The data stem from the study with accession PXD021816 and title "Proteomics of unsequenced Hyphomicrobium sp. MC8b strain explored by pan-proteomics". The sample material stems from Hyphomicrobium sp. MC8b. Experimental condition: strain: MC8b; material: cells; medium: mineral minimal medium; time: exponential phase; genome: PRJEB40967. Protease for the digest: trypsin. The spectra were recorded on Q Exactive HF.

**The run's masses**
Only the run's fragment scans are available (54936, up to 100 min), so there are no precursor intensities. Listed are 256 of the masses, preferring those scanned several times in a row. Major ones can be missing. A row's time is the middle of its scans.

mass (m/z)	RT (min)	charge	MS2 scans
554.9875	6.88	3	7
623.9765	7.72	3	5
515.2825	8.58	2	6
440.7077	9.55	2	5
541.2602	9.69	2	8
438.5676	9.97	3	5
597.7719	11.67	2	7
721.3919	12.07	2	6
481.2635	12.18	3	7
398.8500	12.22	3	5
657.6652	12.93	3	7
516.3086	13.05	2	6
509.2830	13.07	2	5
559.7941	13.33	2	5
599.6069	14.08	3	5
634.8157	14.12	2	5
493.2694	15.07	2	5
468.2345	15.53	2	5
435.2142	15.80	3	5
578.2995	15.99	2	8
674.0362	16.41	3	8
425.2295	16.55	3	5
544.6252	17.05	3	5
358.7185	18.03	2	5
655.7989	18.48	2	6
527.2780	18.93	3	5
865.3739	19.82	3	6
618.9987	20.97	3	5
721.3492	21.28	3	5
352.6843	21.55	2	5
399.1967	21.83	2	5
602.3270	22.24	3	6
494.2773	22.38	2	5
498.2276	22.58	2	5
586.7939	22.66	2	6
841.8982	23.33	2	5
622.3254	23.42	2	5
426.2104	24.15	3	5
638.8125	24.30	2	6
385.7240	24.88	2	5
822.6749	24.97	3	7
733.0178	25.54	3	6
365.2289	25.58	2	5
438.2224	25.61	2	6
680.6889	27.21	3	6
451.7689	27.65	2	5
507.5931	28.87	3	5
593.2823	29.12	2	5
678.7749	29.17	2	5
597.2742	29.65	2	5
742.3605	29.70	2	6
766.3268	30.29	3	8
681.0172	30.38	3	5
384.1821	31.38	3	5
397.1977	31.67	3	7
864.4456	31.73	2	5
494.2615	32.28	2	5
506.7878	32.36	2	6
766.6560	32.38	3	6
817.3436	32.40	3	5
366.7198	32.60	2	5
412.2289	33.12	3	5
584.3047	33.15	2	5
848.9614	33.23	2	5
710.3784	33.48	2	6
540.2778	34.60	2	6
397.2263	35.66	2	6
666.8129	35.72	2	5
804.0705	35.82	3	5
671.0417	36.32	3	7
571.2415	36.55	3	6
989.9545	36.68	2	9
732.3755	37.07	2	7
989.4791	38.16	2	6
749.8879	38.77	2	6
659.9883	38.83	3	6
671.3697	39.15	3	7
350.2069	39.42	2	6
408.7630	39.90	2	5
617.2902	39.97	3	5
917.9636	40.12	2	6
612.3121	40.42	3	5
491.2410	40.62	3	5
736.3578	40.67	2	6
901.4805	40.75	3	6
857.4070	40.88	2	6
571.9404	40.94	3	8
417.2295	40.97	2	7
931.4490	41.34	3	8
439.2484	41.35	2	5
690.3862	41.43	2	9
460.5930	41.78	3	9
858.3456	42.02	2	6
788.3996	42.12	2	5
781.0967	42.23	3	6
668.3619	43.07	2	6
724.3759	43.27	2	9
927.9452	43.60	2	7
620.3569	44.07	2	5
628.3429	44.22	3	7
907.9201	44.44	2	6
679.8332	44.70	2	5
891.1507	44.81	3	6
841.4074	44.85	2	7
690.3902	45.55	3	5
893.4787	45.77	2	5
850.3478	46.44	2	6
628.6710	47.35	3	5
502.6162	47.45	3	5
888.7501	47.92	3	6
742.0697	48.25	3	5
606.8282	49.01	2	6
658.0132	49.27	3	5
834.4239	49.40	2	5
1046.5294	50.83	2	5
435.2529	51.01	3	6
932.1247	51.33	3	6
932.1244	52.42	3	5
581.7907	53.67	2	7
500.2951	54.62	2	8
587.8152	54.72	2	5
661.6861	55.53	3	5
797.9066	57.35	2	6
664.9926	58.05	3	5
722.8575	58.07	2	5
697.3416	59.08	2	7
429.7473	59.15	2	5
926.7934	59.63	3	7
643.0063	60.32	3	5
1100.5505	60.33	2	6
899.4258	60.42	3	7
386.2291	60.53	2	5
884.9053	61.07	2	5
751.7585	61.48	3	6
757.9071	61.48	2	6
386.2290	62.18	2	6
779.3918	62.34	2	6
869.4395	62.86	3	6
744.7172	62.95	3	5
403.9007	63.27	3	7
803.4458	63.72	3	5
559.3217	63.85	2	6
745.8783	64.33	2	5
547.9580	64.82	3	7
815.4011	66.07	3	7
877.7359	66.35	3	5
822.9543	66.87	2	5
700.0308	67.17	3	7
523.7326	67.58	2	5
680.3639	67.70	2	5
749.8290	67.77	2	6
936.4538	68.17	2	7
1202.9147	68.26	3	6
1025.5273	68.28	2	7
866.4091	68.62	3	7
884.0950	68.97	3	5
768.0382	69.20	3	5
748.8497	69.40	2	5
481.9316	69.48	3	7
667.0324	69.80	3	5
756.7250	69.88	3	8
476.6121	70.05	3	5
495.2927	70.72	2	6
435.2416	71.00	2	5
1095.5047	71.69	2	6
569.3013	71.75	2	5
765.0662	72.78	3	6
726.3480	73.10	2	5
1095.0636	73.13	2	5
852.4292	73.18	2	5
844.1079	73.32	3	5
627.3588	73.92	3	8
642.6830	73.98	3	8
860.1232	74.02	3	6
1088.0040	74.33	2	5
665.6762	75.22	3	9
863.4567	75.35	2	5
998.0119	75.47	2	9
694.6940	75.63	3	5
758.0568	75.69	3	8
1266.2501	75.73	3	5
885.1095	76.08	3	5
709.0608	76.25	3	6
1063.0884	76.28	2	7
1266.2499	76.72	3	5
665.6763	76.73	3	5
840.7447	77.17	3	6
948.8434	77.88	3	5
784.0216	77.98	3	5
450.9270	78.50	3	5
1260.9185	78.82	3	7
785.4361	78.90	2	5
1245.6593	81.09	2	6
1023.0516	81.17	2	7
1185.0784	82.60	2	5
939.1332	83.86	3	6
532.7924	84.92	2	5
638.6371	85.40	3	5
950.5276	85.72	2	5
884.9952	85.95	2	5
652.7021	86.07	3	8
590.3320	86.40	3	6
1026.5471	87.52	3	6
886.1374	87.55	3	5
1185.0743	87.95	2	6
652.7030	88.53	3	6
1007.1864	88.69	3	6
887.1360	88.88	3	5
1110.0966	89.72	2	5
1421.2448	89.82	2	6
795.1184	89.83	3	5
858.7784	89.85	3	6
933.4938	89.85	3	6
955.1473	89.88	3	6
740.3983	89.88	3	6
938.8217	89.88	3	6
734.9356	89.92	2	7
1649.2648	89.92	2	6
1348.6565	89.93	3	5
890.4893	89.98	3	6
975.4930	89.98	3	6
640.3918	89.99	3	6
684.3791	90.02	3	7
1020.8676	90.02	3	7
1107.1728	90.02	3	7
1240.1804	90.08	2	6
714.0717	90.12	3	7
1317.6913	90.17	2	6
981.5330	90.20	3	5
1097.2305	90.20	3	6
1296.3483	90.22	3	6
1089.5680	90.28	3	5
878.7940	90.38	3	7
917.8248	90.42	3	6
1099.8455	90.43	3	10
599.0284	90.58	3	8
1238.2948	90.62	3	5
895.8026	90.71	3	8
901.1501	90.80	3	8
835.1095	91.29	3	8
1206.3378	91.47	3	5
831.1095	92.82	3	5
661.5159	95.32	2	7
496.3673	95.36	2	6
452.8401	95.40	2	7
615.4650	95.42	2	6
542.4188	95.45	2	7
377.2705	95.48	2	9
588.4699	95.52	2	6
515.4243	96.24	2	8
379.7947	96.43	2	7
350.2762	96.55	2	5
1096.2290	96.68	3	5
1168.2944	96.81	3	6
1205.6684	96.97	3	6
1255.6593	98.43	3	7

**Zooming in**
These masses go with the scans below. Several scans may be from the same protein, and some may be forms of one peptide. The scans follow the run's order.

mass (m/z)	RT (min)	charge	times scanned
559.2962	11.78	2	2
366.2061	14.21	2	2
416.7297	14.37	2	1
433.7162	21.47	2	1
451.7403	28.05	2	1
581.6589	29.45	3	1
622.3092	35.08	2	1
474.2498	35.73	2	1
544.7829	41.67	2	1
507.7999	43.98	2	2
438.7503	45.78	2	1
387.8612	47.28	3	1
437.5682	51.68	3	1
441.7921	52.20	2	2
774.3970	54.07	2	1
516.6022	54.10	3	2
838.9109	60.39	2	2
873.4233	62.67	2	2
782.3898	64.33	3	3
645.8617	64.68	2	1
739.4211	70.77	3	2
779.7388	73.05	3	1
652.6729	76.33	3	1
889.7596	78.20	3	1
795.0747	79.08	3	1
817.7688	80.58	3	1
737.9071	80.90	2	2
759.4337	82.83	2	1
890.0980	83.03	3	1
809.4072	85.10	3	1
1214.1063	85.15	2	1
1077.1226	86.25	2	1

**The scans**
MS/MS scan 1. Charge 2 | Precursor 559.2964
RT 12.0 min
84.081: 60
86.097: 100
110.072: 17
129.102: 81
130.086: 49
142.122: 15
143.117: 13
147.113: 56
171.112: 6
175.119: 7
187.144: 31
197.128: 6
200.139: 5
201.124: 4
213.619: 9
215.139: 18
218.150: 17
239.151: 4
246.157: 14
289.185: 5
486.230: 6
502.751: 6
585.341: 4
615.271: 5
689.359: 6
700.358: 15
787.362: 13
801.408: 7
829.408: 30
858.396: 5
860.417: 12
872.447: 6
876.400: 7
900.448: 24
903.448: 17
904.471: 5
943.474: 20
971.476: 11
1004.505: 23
Peptide: ITVDRDEAAK
Reliability: confident
Peak identities: 147.113: y1 +K, 218.150: y2 +A, 289.185: y3 +A, 689.359: y6 +RDE, 903.448: y8 +VD, 1004.505: y9 +T, 502.751: y9++, 215.139: b2 +IT, 585.341: b5 +VDR, 700.358: b6 +D, 829.408: b7 +E, 900.448: b8 +A, 971.476: b9 +A, 129.102: y1-H2O, 130.086: y1-NH3, 200.139: y2-H2O, 201.124: y2-NH3, 787.362: y7-NH3, 197.128: b2-H2O, 187.144: a2, 801.408: a7, 872.447: a8, 486.230: internal-VDRD, 84.081: imm. K-NH3, 86.097: imm. L/I

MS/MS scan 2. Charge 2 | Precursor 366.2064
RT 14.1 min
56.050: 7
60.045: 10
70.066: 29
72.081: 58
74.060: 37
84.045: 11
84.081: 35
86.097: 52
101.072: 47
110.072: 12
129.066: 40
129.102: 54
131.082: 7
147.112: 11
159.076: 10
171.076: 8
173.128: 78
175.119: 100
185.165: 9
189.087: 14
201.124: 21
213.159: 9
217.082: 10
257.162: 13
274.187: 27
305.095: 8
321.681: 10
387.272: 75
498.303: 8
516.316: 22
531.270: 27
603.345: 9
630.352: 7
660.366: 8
Peptide: AGSELVR
Reliability: confident
Peak identities: 175.119: y1 +R, 274.187: y2 +V, 387.272: y3 +L, 516.316: y4 +E, 603.345: y5 +S, 660.366: y6 +G, 129.066: b2 +AG, 257.162: y2-NH3, 498.303: y4-H2O, 321.681: y6-H2O++, 101.072: a2, 185.165: internal-LV-CO, 189.087: internal-SE-CO, 213.159: internal-LV, 217.082: internal-SE, 60.045: imm. S, 72.081: imm. V, 84.045: imm. E-H2O, 86.097: imm. L/I

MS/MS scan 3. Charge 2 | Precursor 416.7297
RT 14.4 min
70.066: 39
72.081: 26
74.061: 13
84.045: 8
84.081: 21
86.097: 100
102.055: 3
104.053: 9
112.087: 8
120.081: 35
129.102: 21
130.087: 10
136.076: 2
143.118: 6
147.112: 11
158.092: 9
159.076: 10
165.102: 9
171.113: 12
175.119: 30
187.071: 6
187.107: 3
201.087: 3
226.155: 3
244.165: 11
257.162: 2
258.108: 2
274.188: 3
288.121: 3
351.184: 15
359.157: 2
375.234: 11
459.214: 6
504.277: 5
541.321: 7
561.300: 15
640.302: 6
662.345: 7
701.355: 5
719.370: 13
Peptide: LGTGETVR
Reliability: confident
Peak identities: 175.119: y1 +R, 274.188: y2 +V, 375.234: y3 +T, 504.277: y4 +E, 561.300: y5 +G, 662.345: y6 +T, 719.370: y7 +G, 171.113: b2 +LG, 158.092: y1-NH3, 257.162: y2-NH3, 701.355: y7-H2O, 351.184: y7-H2O++, 143.118: a2, 244.165: a3, 159.076: internal-GT, 187.071: internal-GE, 288.121: internal-TGE, 72.081: imm. V, 74.061: imm. T, 84.045: imm. E-H2O, 86.097: imm. L/I, 102.055: imm. E, 112.087: imm. R-NH3

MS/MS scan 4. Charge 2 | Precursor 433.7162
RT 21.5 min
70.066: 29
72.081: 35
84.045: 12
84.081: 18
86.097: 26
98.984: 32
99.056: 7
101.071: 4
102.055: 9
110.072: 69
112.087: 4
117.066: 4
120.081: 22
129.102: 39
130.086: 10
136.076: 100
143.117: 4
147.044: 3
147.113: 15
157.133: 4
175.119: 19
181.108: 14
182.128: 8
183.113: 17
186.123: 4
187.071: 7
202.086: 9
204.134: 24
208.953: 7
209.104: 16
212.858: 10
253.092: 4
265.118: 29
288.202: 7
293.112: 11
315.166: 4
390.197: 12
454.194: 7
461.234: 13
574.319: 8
Peptide: YELAGEGK
Reliability: confident
Peak identities: 147.113: y1 +K, 204.134: y2 +G, 390.197: y4 +GE, 461.234: y5 +A, 574.319: y6 +L, 293.112: b2 +YE, 129.102: y1-H2O, 130.086: y1-NH3, 186.123: y2-H2O, 315.166: y3-H2O, 265.118: a2, 84.045: imm. E-H2O, 84.081: imm. K-NH3, 86.097: imm. L/I, 102.055: imm. E, 136.076: imm. Y

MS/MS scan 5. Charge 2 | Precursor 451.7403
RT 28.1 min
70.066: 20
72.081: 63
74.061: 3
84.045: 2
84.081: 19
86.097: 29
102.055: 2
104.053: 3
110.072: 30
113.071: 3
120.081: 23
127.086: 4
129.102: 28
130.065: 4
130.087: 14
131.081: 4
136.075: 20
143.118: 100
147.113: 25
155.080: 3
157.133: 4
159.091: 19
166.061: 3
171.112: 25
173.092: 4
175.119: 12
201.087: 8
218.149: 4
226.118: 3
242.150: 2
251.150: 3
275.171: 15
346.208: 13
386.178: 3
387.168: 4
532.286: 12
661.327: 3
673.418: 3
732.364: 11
Peptide: AVAEWAGAK
Reliability: confident
Peak identities: 147.113: y1 +K, 218.149: y2 +A, 275.171: y3 +G, 346.208: y4 +A, 532.286: y5 +W, 661.327: y6 +E, 732.364: y7 +A, 171.112: b2 +AV, 242.150: b3 +A, 129.102: y1-H2O, 130.087: y1-NH3, 143.118: a2, 173.092: internal-AE-CO, 201.087: internal-AE, 386.178: internal-WAGA, 387.168: internal-AEW, 72.081: imm. V, 84.045: imm. E-H2O, 84.081: imm. K-NH3, 102.055: imm. E, 159.091: imm. W

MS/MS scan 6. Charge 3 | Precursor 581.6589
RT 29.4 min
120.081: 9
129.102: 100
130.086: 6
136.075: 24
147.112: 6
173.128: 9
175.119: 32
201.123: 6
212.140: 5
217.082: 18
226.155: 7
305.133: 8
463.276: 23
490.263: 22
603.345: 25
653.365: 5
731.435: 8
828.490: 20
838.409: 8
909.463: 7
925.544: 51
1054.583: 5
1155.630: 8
Peptide: not identified

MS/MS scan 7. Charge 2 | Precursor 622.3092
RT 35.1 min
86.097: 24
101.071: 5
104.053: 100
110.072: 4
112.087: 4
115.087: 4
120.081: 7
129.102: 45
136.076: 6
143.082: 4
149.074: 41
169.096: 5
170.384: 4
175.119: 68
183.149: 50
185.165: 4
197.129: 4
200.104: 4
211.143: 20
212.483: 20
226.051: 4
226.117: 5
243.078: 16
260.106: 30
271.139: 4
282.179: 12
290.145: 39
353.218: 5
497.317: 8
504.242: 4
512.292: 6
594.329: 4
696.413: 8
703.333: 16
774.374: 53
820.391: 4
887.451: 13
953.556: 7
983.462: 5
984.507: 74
Peptide: MQPIAAQVDDR
Reliability: confident
Peak identities: 175.119: y1 +R, 290.145: y2 +D, 504.242: y4 +VD, 703.333: y6 +AQ, 774.374: y7 +A, 887.451: y8 +I, 984.507: y9 +P, 260.106: b2 +MQ, 243.078: b2-NH3, 115.087: internal-AA-CO, 143.082: internal-AA, 183.149: internal-PI-CO, 200.104: internal-AQ, 211.143: internal-PI, 226.117: internal-QP, 271.139: internal-AAQ, 282.179: internal-PIA, 353.218: internal-PIAA, 86.097: imm. L/I, 101.071: imm. Q, 104.053: imm. M, 112.087: imm. R-NH3

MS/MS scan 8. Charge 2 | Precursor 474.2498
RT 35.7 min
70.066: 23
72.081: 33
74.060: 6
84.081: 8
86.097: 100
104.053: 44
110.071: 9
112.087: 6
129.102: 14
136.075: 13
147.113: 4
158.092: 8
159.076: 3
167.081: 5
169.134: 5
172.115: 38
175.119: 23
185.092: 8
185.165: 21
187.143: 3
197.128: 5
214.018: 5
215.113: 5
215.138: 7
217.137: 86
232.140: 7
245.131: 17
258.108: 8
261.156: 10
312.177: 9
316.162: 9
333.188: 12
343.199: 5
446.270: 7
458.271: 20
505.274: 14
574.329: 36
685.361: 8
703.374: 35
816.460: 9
Peptide: MLEGAITGR
Reliability: fairly confident
Peak identities: 175.119: y1 +R, 232.140: y2 +G, 333.188: y3 +T, 446.270: y4 +I, 574.329: y6 +GA, 703.374: y7 +E, 816.460: y8 +L, 245.131: b2 +ML, 158.092: y1-NH3, 215.113: y2-NH3, 316.162: y3-NH3, 685.361: y7-H2O, 217.137: a2, 159.076: internal-TG, 187.143: internal-IT-CO, 197.128: internal-IT-H2O, 215.138: internal-IT, 258.108: internal-EGA, 343.199: internal-GAIT, 74.060: imm. T, 86.097: imm. L/I, 104.053: imm. M, 112.087: imm. R-NH3

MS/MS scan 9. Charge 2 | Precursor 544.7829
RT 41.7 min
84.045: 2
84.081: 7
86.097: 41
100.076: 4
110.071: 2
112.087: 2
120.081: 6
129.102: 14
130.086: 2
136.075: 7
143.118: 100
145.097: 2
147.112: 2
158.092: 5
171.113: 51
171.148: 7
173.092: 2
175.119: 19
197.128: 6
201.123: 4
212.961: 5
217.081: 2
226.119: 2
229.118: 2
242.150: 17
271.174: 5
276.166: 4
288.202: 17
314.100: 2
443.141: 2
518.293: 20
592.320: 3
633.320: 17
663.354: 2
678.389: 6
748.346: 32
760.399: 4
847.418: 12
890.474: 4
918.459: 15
Peptide: GIAVDDTEIR
Reliability: confident
Peak identities: 175.119: y1 +R, 288.202: y2 +I, 518.293: y4 +TE, 633.320: y5 +D, 748.346: y6 +D, 847.418: y7 +V, 918.459: y8 +A, 171.113: b2 +GI, 242.150: b3 +A, 158.092: y1-NH3, 271.174: y2-NH3, 143.118: a2, 217.081: internal-DT, 84.045: imm. E-H2O, 86.097: imm. L/I, 112.087: imm. R-NH3

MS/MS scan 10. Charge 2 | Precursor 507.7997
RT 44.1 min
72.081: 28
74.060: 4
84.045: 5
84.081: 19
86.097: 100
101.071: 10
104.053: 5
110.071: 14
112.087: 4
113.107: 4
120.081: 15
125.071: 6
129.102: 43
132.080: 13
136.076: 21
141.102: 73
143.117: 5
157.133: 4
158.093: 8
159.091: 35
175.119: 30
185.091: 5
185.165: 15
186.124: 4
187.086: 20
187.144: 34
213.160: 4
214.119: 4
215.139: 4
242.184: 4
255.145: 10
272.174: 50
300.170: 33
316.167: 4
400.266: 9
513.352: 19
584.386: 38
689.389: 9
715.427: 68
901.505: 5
Peptide: LWMALKPR
Reliability: confident
Peak identities: 175.119: y1 +R, 272.174: y2 +P, 400.266: y3 +K, 513.352: y4 +L, 584.386: y5 +A, 715.427: y6 +M, 901.505: y7 +W, 300.170: b2 +LW, 158.093: y1-NH3, 255.145: y2-NH3, 242.184: internal-LK, 316.167: internal-MAL, 84.081: imm. K-NH3, 86.097: imm. L/I, 104.053: imm. M, 112.087: imm. R-NH3, 159.091: imm. W

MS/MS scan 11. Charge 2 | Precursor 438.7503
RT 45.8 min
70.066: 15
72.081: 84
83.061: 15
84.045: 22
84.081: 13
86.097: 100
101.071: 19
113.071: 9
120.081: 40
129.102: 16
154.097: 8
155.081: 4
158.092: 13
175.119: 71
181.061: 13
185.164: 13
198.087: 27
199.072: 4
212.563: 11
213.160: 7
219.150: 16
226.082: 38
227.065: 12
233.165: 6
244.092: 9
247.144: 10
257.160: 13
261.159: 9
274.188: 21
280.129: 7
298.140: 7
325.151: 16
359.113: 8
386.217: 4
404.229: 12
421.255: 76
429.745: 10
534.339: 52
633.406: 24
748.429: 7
Peptide: QDIVFVR
Reliability: leaning
Alternatives: QDVIFVR, doubtful
Two adjacent residues could be the other way round.
Peak identities for the leading candidate: 175.119: y1 +R, 274.188: y2 +V, 421.255: y3 +F, 633.406: y5 +IV, 748.429: y6 +D, 244.092: b2 +QD, 158.092: y1-NH3, 257.160: y2-NH3, 404.229: y3-NH3, 226.082: b2-H2O, 227.065: b2-NH3, 101.071: a1, 429.745: precursor-H2O++, 185.164: internal-IV-CO, 213.160: internal-IV, 219.150: internal-VF-CO, 247.144: internal-VF, 72.081: imm. V, 84.045: imm. Q-NH3, 86.097: imm. L/I, 120.081: imm. F

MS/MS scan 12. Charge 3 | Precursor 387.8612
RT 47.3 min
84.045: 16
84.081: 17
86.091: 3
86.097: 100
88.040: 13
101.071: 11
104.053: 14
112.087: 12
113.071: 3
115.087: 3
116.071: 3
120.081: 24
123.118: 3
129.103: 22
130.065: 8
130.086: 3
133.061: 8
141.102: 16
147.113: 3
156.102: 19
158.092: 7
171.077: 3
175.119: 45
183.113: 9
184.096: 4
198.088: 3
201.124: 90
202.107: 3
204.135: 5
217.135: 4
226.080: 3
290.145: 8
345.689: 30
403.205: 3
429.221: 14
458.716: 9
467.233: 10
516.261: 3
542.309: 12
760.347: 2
Peptide: DIQDMIRDR
Reliability: fairly confident
Peak identities: 175.119: y1 +R, 290.145: y2 +D, 345.689: y5++ +MIR, 403.205: y6++ +D, 467.233: y7++ +Q, 158.092: y1-NH3, 429.221: y3-NH3, 542.309: y4-NH3, 458.716: y7-NH3++, 88.040: a1, 201.124: a2, 516.261: internal-DMIR, 84.045: imm. Q-NH3, 86.097: imm. L/I, 101.071: imm. Q, 104.053: imm. M, 112.087: imm. R-NH3

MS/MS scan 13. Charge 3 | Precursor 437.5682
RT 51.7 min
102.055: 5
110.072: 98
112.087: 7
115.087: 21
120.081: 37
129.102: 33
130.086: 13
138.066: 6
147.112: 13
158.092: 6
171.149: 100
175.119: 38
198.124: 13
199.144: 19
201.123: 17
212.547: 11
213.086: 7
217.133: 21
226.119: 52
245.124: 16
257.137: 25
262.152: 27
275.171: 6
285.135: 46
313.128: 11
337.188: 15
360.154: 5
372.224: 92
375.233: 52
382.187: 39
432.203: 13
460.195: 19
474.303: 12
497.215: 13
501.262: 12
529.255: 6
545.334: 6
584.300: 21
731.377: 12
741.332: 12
Peptide: VVPFHFPDPQK
Reliability: fairly confident
Peak identities: 147.112: y1 +K, 275.171: y2 +Q, 372.224: y3 +P, 584.300: y5 +PD, 731.377: y6 +F, 199.144: b2 +VV, 129.102: y1-H2O, 130.086: y1-NH3, 171.149: a2, 198.124: internal-PQ-CO, 213.086: internal-PD, 226.119: internal-PQ, 257.137: internal-FH-CO, 285.135: internal-FH, 360.154: internal-FPD, 382.187: internal-PFH, 432.203: internal-FHF, 497.215: internal-HFPD, 529.255: internal-PFHF, 741.332: internal-PFHFPD, 110.072: imm. H, 120.081: imm. F

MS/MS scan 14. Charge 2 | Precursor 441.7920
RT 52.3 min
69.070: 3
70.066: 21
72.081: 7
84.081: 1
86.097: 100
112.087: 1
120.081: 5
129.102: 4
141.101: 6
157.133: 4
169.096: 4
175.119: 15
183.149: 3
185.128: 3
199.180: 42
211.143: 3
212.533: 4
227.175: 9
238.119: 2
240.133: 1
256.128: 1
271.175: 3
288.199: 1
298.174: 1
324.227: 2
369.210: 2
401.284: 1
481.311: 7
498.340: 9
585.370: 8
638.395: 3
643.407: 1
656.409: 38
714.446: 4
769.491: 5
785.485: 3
Peptide: IIASPILR
Reliability: confident
Peak identities: 175.119: y1 +R, 288.199: y2 +L, 401.284: y3 +I, 498.340: y4 +P, 585.370: y5 +S, 656.409: y6 +A, 769.491: y7 +I, 227.175: b2 +II, 271.175: y2-NH3, 481.311: y4-NH3, 638.395: y6-H2O, 199.180: a2, 157.133: internal-IA-CO, 183.149: internal-PI-CO, 185.128: internal-IA, 211.143: internal-PI, 238.119: internal-ASP-H2O, 256.128: internal-ASP, 298.174: internal-SPI, 324.227: internal-PIL, 369.210: internal-IASP, 70.066: imm. P, 86.097: imm. L/I, 112.087: imm. R-NH3

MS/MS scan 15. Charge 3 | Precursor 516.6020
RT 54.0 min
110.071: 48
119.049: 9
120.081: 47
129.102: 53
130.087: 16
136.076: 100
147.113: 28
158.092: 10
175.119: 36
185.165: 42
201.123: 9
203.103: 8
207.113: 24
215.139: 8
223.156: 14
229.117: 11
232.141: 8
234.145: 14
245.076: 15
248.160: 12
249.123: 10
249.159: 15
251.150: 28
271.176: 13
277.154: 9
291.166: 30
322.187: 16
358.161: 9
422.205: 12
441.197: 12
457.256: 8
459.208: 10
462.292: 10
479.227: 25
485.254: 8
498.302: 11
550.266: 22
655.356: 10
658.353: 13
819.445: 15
Peptide: YALHLGLTEAGMGSK
Reliability: confident
Peak identities: 147.113: y1 +K, 234.145: y2 +S, 291.166: y3 +G, 422.205: y4 +M, 479.227: y5 +G, 550.266: y6 +A, 485.254: b4, 655.356: b6 +LG, 129.102: y1-H2O, 130.087: y1-NH3, 207.113: a2, 457.256: a4, 215.139: internal-LT, 223.156: internal-LH-CO, 251.150: internal-LH, 322.187: internal-ALH, 110.071: imm. H, 136.076: imm. Y

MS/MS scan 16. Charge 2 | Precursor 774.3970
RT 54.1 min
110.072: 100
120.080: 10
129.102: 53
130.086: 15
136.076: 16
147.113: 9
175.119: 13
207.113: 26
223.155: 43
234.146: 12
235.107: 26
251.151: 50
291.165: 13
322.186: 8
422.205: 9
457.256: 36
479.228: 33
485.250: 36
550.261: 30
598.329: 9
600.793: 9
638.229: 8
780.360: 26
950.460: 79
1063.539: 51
The same neutral mass as scan 15, in a different charge state and at about the same time. The peaks in common include that scan's b4, y1, y2, y3, y4, y5 and y6.
Peptide: YALHLGLTEAGMGSK
Reliability: confident
Peak identities: 147.113: y1 +K, 234.146: y2 +S, 291.165: y3 +G, 422.205: y4 +M, 479.228: y5 +G, 550.261: y6 +A, 780.360: y8 +TE, 950.460: y10 +GL, 1063.539: y11 +L, 235.107: b2 +YA, 485.250: b4 +LH, 598.329: b5 +L, 129.102: y1-H2O, 130.086: y1-NH3, 207.113: a2, 457.256: a4, 223.155: internal-LH-CO, 251.151: internal-LH, 322.186: internal-ALH, 110.072: imm. H, 136.076: imm. Y

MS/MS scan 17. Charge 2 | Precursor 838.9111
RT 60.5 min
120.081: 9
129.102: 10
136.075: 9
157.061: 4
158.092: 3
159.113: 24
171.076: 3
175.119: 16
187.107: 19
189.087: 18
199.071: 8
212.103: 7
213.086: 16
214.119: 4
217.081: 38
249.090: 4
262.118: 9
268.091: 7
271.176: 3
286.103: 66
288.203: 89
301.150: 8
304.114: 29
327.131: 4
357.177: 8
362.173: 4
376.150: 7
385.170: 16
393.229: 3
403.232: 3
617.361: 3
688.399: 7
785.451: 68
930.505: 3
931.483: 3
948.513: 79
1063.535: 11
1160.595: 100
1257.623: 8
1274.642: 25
Peptide: no confident match

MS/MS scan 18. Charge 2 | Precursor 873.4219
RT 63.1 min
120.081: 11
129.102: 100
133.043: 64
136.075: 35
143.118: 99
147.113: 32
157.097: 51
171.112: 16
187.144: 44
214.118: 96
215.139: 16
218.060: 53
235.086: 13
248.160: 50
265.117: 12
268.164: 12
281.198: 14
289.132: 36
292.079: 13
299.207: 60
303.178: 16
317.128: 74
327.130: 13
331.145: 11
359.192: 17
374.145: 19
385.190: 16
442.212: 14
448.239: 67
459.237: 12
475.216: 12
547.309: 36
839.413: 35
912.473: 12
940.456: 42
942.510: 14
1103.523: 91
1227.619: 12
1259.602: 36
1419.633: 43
Peptide: GVGIC(cam)GVYTYEVAETK
Reliability: confident
Peak identities: 147.113: y1 +K, 248.160: y2 +T, 448.239: y4 +AE, 547.309: y5 +V, 839.413: y7 +YE, 940.456: y8 +T, 1103.523: y9 +Y, 1259.602: y11 +GV, 1419.633: y12 +C(cam), 157.097: b2 +GV, 214.118: b3 +G, 359.192: y3-H2O, 129.102: a2, 143.118: internal-GI-CO, 171.112: internal-GI, 218.060: internal-C(cam)G, 265.117: internal-YT, 317.128: internal-C(cam)GV, 331.145: internal-GIC(cam), 133.043: imm. C(cam), 136.075: imm. Y

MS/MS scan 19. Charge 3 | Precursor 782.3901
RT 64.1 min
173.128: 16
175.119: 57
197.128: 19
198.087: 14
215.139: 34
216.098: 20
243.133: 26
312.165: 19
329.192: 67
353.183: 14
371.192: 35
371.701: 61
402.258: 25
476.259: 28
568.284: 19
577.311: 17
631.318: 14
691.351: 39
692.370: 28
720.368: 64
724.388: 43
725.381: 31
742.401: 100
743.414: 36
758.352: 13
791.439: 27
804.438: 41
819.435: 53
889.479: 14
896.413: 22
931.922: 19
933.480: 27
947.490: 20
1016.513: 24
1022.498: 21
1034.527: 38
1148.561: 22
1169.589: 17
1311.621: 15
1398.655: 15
Peptide: no confident match

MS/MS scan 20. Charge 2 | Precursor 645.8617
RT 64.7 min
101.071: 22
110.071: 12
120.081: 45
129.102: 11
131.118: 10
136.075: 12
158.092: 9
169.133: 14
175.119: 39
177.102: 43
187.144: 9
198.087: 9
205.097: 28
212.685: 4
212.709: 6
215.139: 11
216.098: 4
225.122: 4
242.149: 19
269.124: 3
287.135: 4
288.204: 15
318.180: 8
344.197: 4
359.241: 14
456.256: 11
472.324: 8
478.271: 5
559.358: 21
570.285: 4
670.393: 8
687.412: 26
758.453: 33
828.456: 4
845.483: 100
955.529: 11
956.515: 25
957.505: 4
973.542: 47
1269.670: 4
Peptide: GFIQSAQSLALR
Reliability: confident
Peak identities: 175.119: y1 +R, 288.204: y2 +L, 359.241: y3 +A, 472.324: y4 +L, 559.358: y5 +S, 687.412: y6 +Q, 758.453: y7 +A, 845.483: y8 +S, 973.542: y9 +Q, 205.097: b2 +GF, 318.180: b3 +I, 158.092: y1-NH3, 670.393: y6-NH3, 828.456: y8-NH3, 955.529: y9-H2O, 956.515: y9-NH3, 478.271: y9-H2O++, 177.102: a2, 198.087: internal-QS-H2O, 216.098: internal-QS, 242.149: internal-IQ, 269.124: internal-QSA-H2O, 287.135: internal-QSA, 101.071: imm. Q, 120.081: imm. F

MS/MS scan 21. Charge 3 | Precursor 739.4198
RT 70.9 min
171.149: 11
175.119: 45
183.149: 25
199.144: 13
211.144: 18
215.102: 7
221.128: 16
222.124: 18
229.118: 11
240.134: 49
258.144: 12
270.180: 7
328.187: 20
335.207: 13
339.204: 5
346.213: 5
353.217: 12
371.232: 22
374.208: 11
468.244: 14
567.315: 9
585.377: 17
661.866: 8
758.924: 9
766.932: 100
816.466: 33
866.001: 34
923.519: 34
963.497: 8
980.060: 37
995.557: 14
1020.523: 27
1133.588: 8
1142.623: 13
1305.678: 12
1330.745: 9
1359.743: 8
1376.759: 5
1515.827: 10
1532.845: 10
Peptide: EKLDVVPLYFAAERPTIVR
Reliability: fairly confident
Peak identities: 175.119: y1 +R, 585.377: y5, 661.866: y11++, 1532.845: y13 +PL, 766.932: y13++, 816.466: y14++ +V, 866.001: y15++ +V, 923.519: y16++ +D, 980.060: y17++ +L, 258.144: b2 +EK, 371.232: b3 +L, 995.557: y9-NH3, 1142.623: y10-NH3, 1305.678: y11-NH3, 1515.827: y13-NH3, 240.134: b2-H2O, 353.217: b3-H2O, 468.244: b4-H2O, 567.315: b5-H2O, 171.149: internal-VV-CO, 183.149: internal-PL-CO, 199.144: internal-VV, 211.144: internal-PL, 215.102: internal-DV, 229.118: internal-LD, 328.187: internal-LDV, 374.208: internal-PLY

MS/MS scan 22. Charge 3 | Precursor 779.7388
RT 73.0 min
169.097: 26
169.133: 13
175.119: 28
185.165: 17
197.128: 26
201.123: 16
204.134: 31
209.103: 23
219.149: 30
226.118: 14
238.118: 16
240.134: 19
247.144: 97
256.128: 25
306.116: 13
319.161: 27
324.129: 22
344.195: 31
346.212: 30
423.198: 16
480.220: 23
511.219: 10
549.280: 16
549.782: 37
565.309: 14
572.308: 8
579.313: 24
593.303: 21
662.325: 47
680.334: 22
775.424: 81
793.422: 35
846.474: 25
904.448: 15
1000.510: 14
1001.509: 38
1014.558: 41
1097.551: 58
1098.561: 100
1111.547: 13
Peptide: HADVGISLPGTGESPAAPVFIDGK isolated at M+2
Reliability: confident
Peak identities: 204.134: y2 +GK, 319.161: y3 +D, 579.313: y5 +FI, 775.424: y7 +PV, 846.474: y8 +A, 1014.558: y10 +PA, 209.103: b2 +HA, 324.129: b3 +D, 423.198: b4 +V, 480.220: b5 +G, 593.303: b6 +I, 680.334: b7 +S, 793.422: b8 +L, 306.116: b3-H2O, 662.325: b7-H2O, 565.309: a6, 238.118: internal-PGT-H2O, 240.134: internal-PAA, 256.128: internal-PGT, 344.195: internal-PVF, 572.308: internal-PVFID

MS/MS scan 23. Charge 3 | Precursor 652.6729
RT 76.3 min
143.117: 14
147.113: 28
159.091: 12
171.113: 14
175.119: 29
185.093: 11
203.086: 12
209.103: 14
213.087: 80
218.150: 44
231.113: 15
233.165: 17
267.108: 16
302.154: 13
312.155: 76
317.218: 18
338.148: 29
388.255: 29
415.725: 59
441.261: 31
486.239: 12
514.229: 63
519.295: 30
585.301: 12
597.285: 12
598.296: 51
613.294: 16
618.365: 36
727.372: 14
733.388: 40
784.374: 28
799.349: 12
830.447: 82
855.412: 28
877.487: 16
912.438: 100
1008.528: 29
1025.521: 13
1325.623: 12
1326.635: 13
Peptide: LFAHEWAGITPDVMAVAK
Reliability: confident
Peak identities: 147.113: y1 +K, 218.150: y2 +A, 317.218: y3 +V, 388.255: y4 +A, 519.295: y5 +M, 618.365: y6 +V, 733.388: y7 +D, 830.447: y8 +P, 415.725: y8++, 598.296: b5, 784.374: b6 +W, 855.412: b7 +A, 912.438: b8 +G, 1025.521: b9 +I, 233.165: a2, 143.117: internal-GI-CO, 171.113: internal-GI, 185.093: internal-PD-CO, 203.086: internal-MA, 209.103: internal-AH, 213.087: internal-PD, 267.108: internal-HE, 302.154: internal-VMA, 312.155: internal-PDV, 338.148: internal-AHE, 514.229: internal-PDVMA, 159.091: imm. W

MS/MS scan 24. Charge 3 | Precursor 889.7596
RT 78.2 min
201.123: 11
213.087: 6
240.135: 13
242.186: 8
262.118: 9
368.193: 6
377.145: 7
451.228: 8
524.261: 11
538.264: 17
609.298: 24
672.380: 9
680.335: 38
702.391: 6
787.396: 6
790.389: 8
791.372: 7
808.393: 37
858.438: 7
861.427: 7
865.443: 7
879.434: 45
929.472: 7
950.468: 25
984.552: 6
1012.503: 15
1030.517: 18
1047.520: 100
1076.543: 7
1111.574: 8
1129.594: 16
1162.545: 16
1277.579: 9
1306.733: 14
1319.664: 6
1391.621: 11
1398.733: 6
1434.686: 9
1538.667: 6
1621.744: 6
Peptide: LKLGEMDAATVFNDDPAAQAASFER
Reliability: confident
Peak identities: 451.228: y3 +FER, 538.264: y4 +S, 609.298: y5 +A, 680.335: y6 +A, 808.393: y7 +Q, 879.434: y8 +A, 950.468: y9 +A, 1047.520: y10 +P, 524.261: y10++, 1162.545: y11 +D, 1277.579: y12 +D, 1391.621: y13 +N, 1538.667: y14 +F, 242.186: b2 +LK, 672.380: b6, 787.396: b7 +D, 858.438: b8 +A, 929.472: b9 +A, 1030.517: b10 +T, 1129.594: b11 +V, 790.389: y7-H2O, 791.372: y7-NH3, 861.427: y8-H2O, 1012.503: b10-H2O, 1111.574: b11-H2O, 201.123: internal-TV, 213.087: internal-DP, 240.135: internal-PAA, 262.118: internal-FN, 368.193: internal-PAAQ, 377.145: internal-FND

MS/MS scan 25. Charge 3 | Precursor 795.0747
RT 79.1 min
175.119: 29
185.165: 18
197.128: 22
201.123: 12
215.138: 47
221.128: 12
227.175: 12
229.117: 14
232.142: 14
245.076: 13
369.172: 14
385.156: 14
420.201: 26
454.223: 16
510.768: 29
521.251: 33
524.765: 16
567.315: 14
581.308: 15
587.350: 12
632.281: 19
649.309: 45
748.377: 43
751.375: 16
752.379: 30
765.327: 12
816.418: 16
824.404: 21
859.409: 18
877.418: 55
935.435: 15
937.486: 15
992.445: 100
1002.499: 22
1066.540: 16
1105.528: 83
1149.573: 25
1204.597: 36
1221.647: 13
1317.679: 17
Peptide: ELC(cam)DKHGLLLVLDEVQTGMGR
Reliability: confident
Peak identities: 175.119: y1 +R, 232.142: y2 +G, 420.201: y4 +GM, 521.251: y5 +T, 649.309: y6 +Q, 748.377: y7 +V, 877.418: y8 +E, 992.445: y9 +D, 1105.528: y10 +L, 1204.597: y11 +V, 1317.679: y12 +L, 1066.540: b9, 632.281: y6-NH3, 859.409: y8-H2O, 385.156: b3-H2O, 765.327: b6-H2O, 935.435: b8-H2O, 524.765: b9-H2O++, 581.308: b10-H2O++, 1002.499: b18-NH3++, 215.138: a2, 201.123: internal-LD-CO, 227.175: internal-LL, 229.117: internal-LD, 245.076: internal-DE

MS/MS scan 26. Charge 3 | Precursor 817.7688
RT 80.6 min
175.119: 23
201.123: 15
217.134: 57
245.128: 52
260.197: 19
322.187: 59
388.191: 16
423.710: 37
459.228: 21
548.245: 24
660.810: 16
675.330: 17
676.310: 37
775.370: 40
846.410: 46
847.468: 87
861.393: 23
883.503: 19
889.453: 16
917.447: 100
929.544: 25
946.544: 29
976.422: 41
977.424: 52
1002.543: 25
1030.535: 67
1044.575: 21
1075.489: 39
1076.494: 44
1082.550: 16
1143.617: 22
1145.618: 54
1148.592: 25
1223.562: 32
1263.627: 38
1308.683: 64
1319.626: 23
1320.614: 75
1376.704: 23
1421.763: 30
Peptide: RFEDAGVAAIIYTDIERDGVLK
Reliability: confident
Peak identities: 260.197: y2 +LK, 929.544: y8, 1044.575: y9 +D, 1145.618: y10 +T, 1308.683: y11 +Y, 1421.763: y12 +I, 548.245: b4, 676.310: b6 +AG, 775.370: b7 +V, 388.191: b7++, 846.410: b8 +A, 423.710: b8++, 917.447: b9 +A, 459.228: b9++, 1030.535: b10 +I, 1143.617: b11 +I, 889.453: a9, 1002.543: a10

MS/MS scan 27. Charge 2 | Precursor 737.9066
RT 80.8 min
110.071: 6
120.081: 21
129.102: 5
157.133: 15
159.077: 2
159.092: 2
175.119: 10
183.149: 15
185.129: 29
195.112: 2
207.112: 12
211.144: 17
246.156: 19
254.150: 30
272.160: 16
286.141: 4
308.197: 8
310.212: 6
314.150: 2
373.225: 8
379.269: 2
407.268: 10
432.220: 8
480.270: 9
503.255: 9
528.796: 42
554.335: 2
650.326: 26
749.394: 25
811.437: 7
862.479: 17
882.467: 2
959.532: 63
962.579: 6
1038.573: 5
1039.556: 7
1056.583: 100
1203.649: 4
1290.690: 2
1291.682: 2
Peptide: unknown

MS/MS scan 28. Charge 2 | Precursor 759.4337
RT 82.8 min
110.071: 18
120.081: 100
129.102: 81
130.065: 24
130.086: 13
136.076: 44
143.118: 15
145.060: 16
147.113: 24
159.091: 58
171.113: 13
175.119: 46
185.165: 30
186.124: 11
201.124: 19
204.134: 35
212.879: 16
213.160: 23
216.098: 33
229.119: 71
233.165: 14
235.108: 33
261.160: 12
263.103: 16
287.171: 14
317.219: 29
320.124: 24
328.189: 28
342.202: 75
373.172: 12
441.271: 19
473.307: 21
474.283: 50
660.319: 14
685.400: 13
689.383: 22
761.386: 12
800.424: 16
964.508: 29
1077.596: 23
Peptide: no peptide assigned

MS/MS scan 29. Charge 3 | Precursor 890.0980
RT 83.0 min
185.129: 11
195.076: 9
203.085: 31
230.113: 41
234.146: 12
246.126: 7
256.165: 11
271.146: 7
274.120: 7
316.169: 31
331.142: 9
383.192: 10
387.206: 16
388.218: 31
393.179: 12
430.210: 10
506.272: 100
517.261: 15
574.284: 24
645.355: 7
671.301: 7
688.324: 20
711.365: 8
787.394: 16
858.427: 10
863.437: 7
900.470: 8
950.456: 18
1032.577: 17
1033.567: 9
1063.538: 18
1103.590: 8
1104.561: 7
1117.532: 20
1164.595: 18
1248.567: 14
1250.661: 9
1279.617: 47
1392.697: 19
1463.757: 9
Peptide: TQYPGVETLNFAVMGC(cam)IVNGPGESK
Reliability: fairly confident
Peak identities: 234.146: y2 +SK, 517.261: y5 +PGE, 574.284: y6 +G, 688.324: y7 +N, 787.394: y8 +V, 900.470: y9 +I, 1117.532: y11 +GC(cam), 1248.567: y12 +M, 230.113: b2 +TQ, 393.179: b3 +Y, 671.301: y7-NH3, 331.142: internal-GC(cam)I, 383.192: internal-PGVE, 430.210: internal-GC(cam)IV

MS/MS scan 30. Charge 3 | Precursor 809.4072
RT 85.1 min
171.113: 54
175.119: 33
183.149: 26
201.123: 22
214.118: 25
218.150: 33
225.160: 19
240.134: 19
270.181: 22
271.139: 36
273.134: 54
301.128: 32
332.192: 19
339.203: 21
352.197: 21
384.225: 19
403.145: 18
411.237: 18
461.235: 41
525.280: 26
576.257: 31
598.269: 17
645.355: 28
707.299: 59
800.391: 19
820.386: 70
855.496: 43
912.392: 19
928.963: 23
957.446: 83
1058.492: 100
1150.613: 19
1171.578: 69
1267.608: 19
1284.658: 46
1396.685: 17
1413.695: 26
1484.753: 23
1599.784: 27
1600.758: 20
Peptide: IGVNWGSLDAELLTHLMDENAK
Reliability: confident
Peak identities: 218.150: y2 +AK, 332.192: y3 +N, 461.235: y4 +E, 576.257: y5 +D, 707.299: y6 +M, 820.386: y7 +L, 957.446: y8 +H, 1058.492: y9 +T, 1171.578: y10 +L, 1284.658: y11 +L, 1413.695: y12 +E, 1484.753: y13 +A, 1599.784: y14 +D, 800.391: y14++, 928.963: y17++ +GSL, 171.113: b2 +IG, 270.181: b3 +V, 384.225: b4 +N, 201.123: y2-NH3, 1396.685: y12-NH3, 214.118: internal-VN, 271.139: internal-GVN, 273.134: internal-NW-CO, 301.128: internal-NW, 352.197: internal-LTH

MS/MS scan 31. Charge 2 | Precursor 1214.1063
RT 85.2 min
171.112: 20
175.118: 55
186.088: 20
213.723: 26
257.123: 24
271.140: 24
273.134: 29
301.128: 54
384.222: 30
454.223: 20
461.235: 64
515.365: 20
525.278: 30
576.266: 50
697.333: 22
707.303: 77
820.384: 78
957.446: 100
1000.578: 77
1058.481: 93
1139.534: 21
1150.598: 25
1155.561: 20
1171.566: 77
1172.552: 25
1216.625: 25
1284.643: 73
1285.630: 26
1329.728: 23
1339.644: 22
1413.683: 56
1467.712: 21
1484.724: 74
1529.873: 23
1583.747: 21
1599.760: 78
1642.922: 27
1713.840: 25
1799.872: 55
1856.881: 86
Peptide: IGVNWGSLDAELLTHLMDENAK isolated at M+1
Reliability: confident
Peak identities: 461.235: y4, 576.266: y5 +D, 707.303: y6 +M, 820.384: y7 +L, 957.446: y8 +H, 1058.481: y9 +T, 1171.566: y10 +L, 1284.643: y11 +L, 1413.683: y12 +E, 1484.724: y13 +A, 1599.760: y14 +D, 1799.872: y16 +SL, 1856.881: y17 +G, 171.112: b2 +IG, 384.222: b4 +VN, 1467.712: y13-NH3, 697.333: b7-NH3, 186.088: internal-NA, 271.140: internal-GVN, 273.134: internal-NW-CO, 301.128: internal-NW

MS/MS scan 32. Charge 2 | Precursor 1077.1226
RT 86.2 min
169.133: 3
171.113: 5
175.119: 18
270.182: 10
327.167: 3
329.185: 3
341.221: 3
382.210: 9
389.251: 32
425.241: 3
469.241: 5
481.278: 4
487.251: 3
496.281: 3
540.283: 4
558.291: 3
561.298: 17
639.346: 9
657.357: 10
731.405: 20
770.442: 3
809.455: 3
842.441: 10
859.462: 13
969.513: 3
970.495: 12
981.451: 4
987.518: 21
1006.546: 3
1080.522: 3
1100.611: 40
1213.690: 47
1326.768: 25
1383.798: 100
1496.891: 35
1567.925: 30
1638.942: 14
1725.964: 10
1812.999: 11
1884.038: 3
Peptide: GIVASSAALGILLQQGIGDTIR
Reliability: confident
Peak identities: 175.119: y1 +R, 389.251: y3 +TI, 561.298: y5 +GD, 731.405: y7 +GI, 859.462: y8 +Q, 987.518: y9 +Q, 1100.611: y10 +L, 1213.690: y11 +L, 1326.768: y12 +I, 1383.798: y13 +G, 1496.891: y14 +L, 1567.925: y15 +A, 1638.942: y16 +A, 1725.964: y17 +S, 1812.999: y18 +S, 1884.038: y19 +A, 171.113: b2 +GI, 270.182: b3 +V, 341.221: b4 +A, 657.357: b8, 770.442: b9 +L, 487.251: y4-NH3, 842.441: y8-NH3, 969.513: y9-H2O, 970.495: y9-NH3, 639.346: b8-H2O, 809.455: b10-H2O

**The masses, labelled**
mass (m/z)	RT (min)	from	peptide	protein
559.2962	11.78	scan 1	ITVDRDEAAK	ispG
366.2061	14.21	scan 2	AGSELVR	ispG
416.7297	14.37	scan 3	LGTGETVR	cysD
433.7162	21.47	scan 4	YELAGEGK	-
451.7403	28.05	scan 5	AVAEWAGAK	DUF1476 domain-containing protein (N0BCW0)
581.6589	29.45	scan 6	no label	-
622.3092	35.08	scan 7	MQPIAAQVDDR	ATP-binding cassette, subfamily F, member 3 (A0A1I7NQE1)
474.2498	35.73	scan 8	MLEGAITGR	hisA
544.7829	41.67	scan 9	GIAVDDTEIR	DUF1476 domain-containing protein (N0BCW0)
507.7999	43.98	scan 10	LWMALKPR	-
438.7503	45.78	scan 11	QDIVFVR (uncertain)	argD, if the peptide is right
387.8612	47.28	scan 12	DIQDMIRDR	ispG
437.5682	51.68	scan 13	VVPFHFPDPQK	ATP-binding cassette, subfamily F, member 3 (A0A1I7NQE1)
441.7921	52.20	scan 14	IIASPILR	ATP-binding cassette, subfamily F, member 3 (A0A1I7NQE1)
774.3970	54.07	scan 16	YALHLGLTEAGMGSK	ispG
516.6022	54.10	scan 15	YALHLGLTEAGMGSK	ispG
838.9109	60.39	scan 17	no label	-
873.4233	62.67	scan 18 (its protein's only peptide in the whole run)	GVGIC(cam)GVYTYEVAETK	clpS (rests on one peptide)
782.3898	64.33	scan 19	no label	-
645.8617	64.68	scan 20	GFIQSAQSLALR	-
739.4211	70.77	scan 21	EKLDVVPLYFAAERPTIVR	a variant or close relative of cysD
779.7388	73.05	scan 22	HADVGISLPGTGESPAAPVFIDGK isolated at M+2	ispG
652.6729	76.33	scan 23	LFAHEWAGITPDVMAVAK	a variant or close relative of argD
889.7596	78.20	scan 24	LKLGEMDAATVFNDDPAAQAASFER	hisA
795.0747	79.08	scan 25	ELC(cam)DKHGLLLVLDEVQTGMGR	argD
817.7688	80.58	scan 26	RFEDAGVAAIIYTDIERDGVLK	hisA
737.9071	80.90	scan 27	no label	-
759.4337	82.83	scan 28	no label	-
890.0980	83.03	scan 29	TQYPGVETLNFAVMGC(cam)IVNGPGESK	ispG
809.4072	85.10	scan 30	IGVNWGSLDAELLTHLMDENAK	a variant or close relative of ispG
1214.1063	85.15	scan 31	IGVNWGSLDAELLTHLMDENAK isolated at M+1	a variant or close relative of ispG
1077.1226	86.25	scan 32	GIVASSAALGILLQQGIGDTIR	ispG

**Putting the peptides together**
- Scans 1, 2, 12, 15, 16, 22, 29, 30, 31 and 32: 8 peptides of 4-hydroxy-3-methylbut-2-en-1-yl diphosphate synthase (flavodoxin) (ispG, A0A1I7NQ51, Hyphomicrobium facile) or of its close relatives.
- Scans 3 and 21: 2 peptides of Sulfate adenylyltransferase subunit 2 (cysD, A0A1I7NVX1, Hyphomicrobium facile) or of its close relatives.
- Scans 5 and 9: 2 peptides of DUF1476 domain-containing protein (HYPDE_33493, N0BCW0, Hyphomicrobium denitrificans). These scans cover residues 32-40 and 80-89 of its 108 residues.
- Scans 7, 13 and 14: 3 peptides of ATP-binding cassette, subfamily F, member 3 (SAMN04488557_2837, A0A1I7NQE1, Hyphomicrobium facile). These scans cover residues 283-312 of its 633 residues.
- Scans 8, 24 and 26: 3 peptides of 1-(5-phosphoribosyl)-5-[(5-phosphoribosylamino)methylideneamino] imidazole-4-carboxamide isomerase (hisA, A0A1I7NT73, Hyphomicrobium facile). These scans cover residues 42-66, 179-200 and 240-248 of its 267 residues.
- Scans 23 and 25: 2 peptides of Acetylornithine aminotransferase (argD, A0A1I7MTH4, Hyphomicrobium facile) or of its close relatives. Scan 11 may belong here too.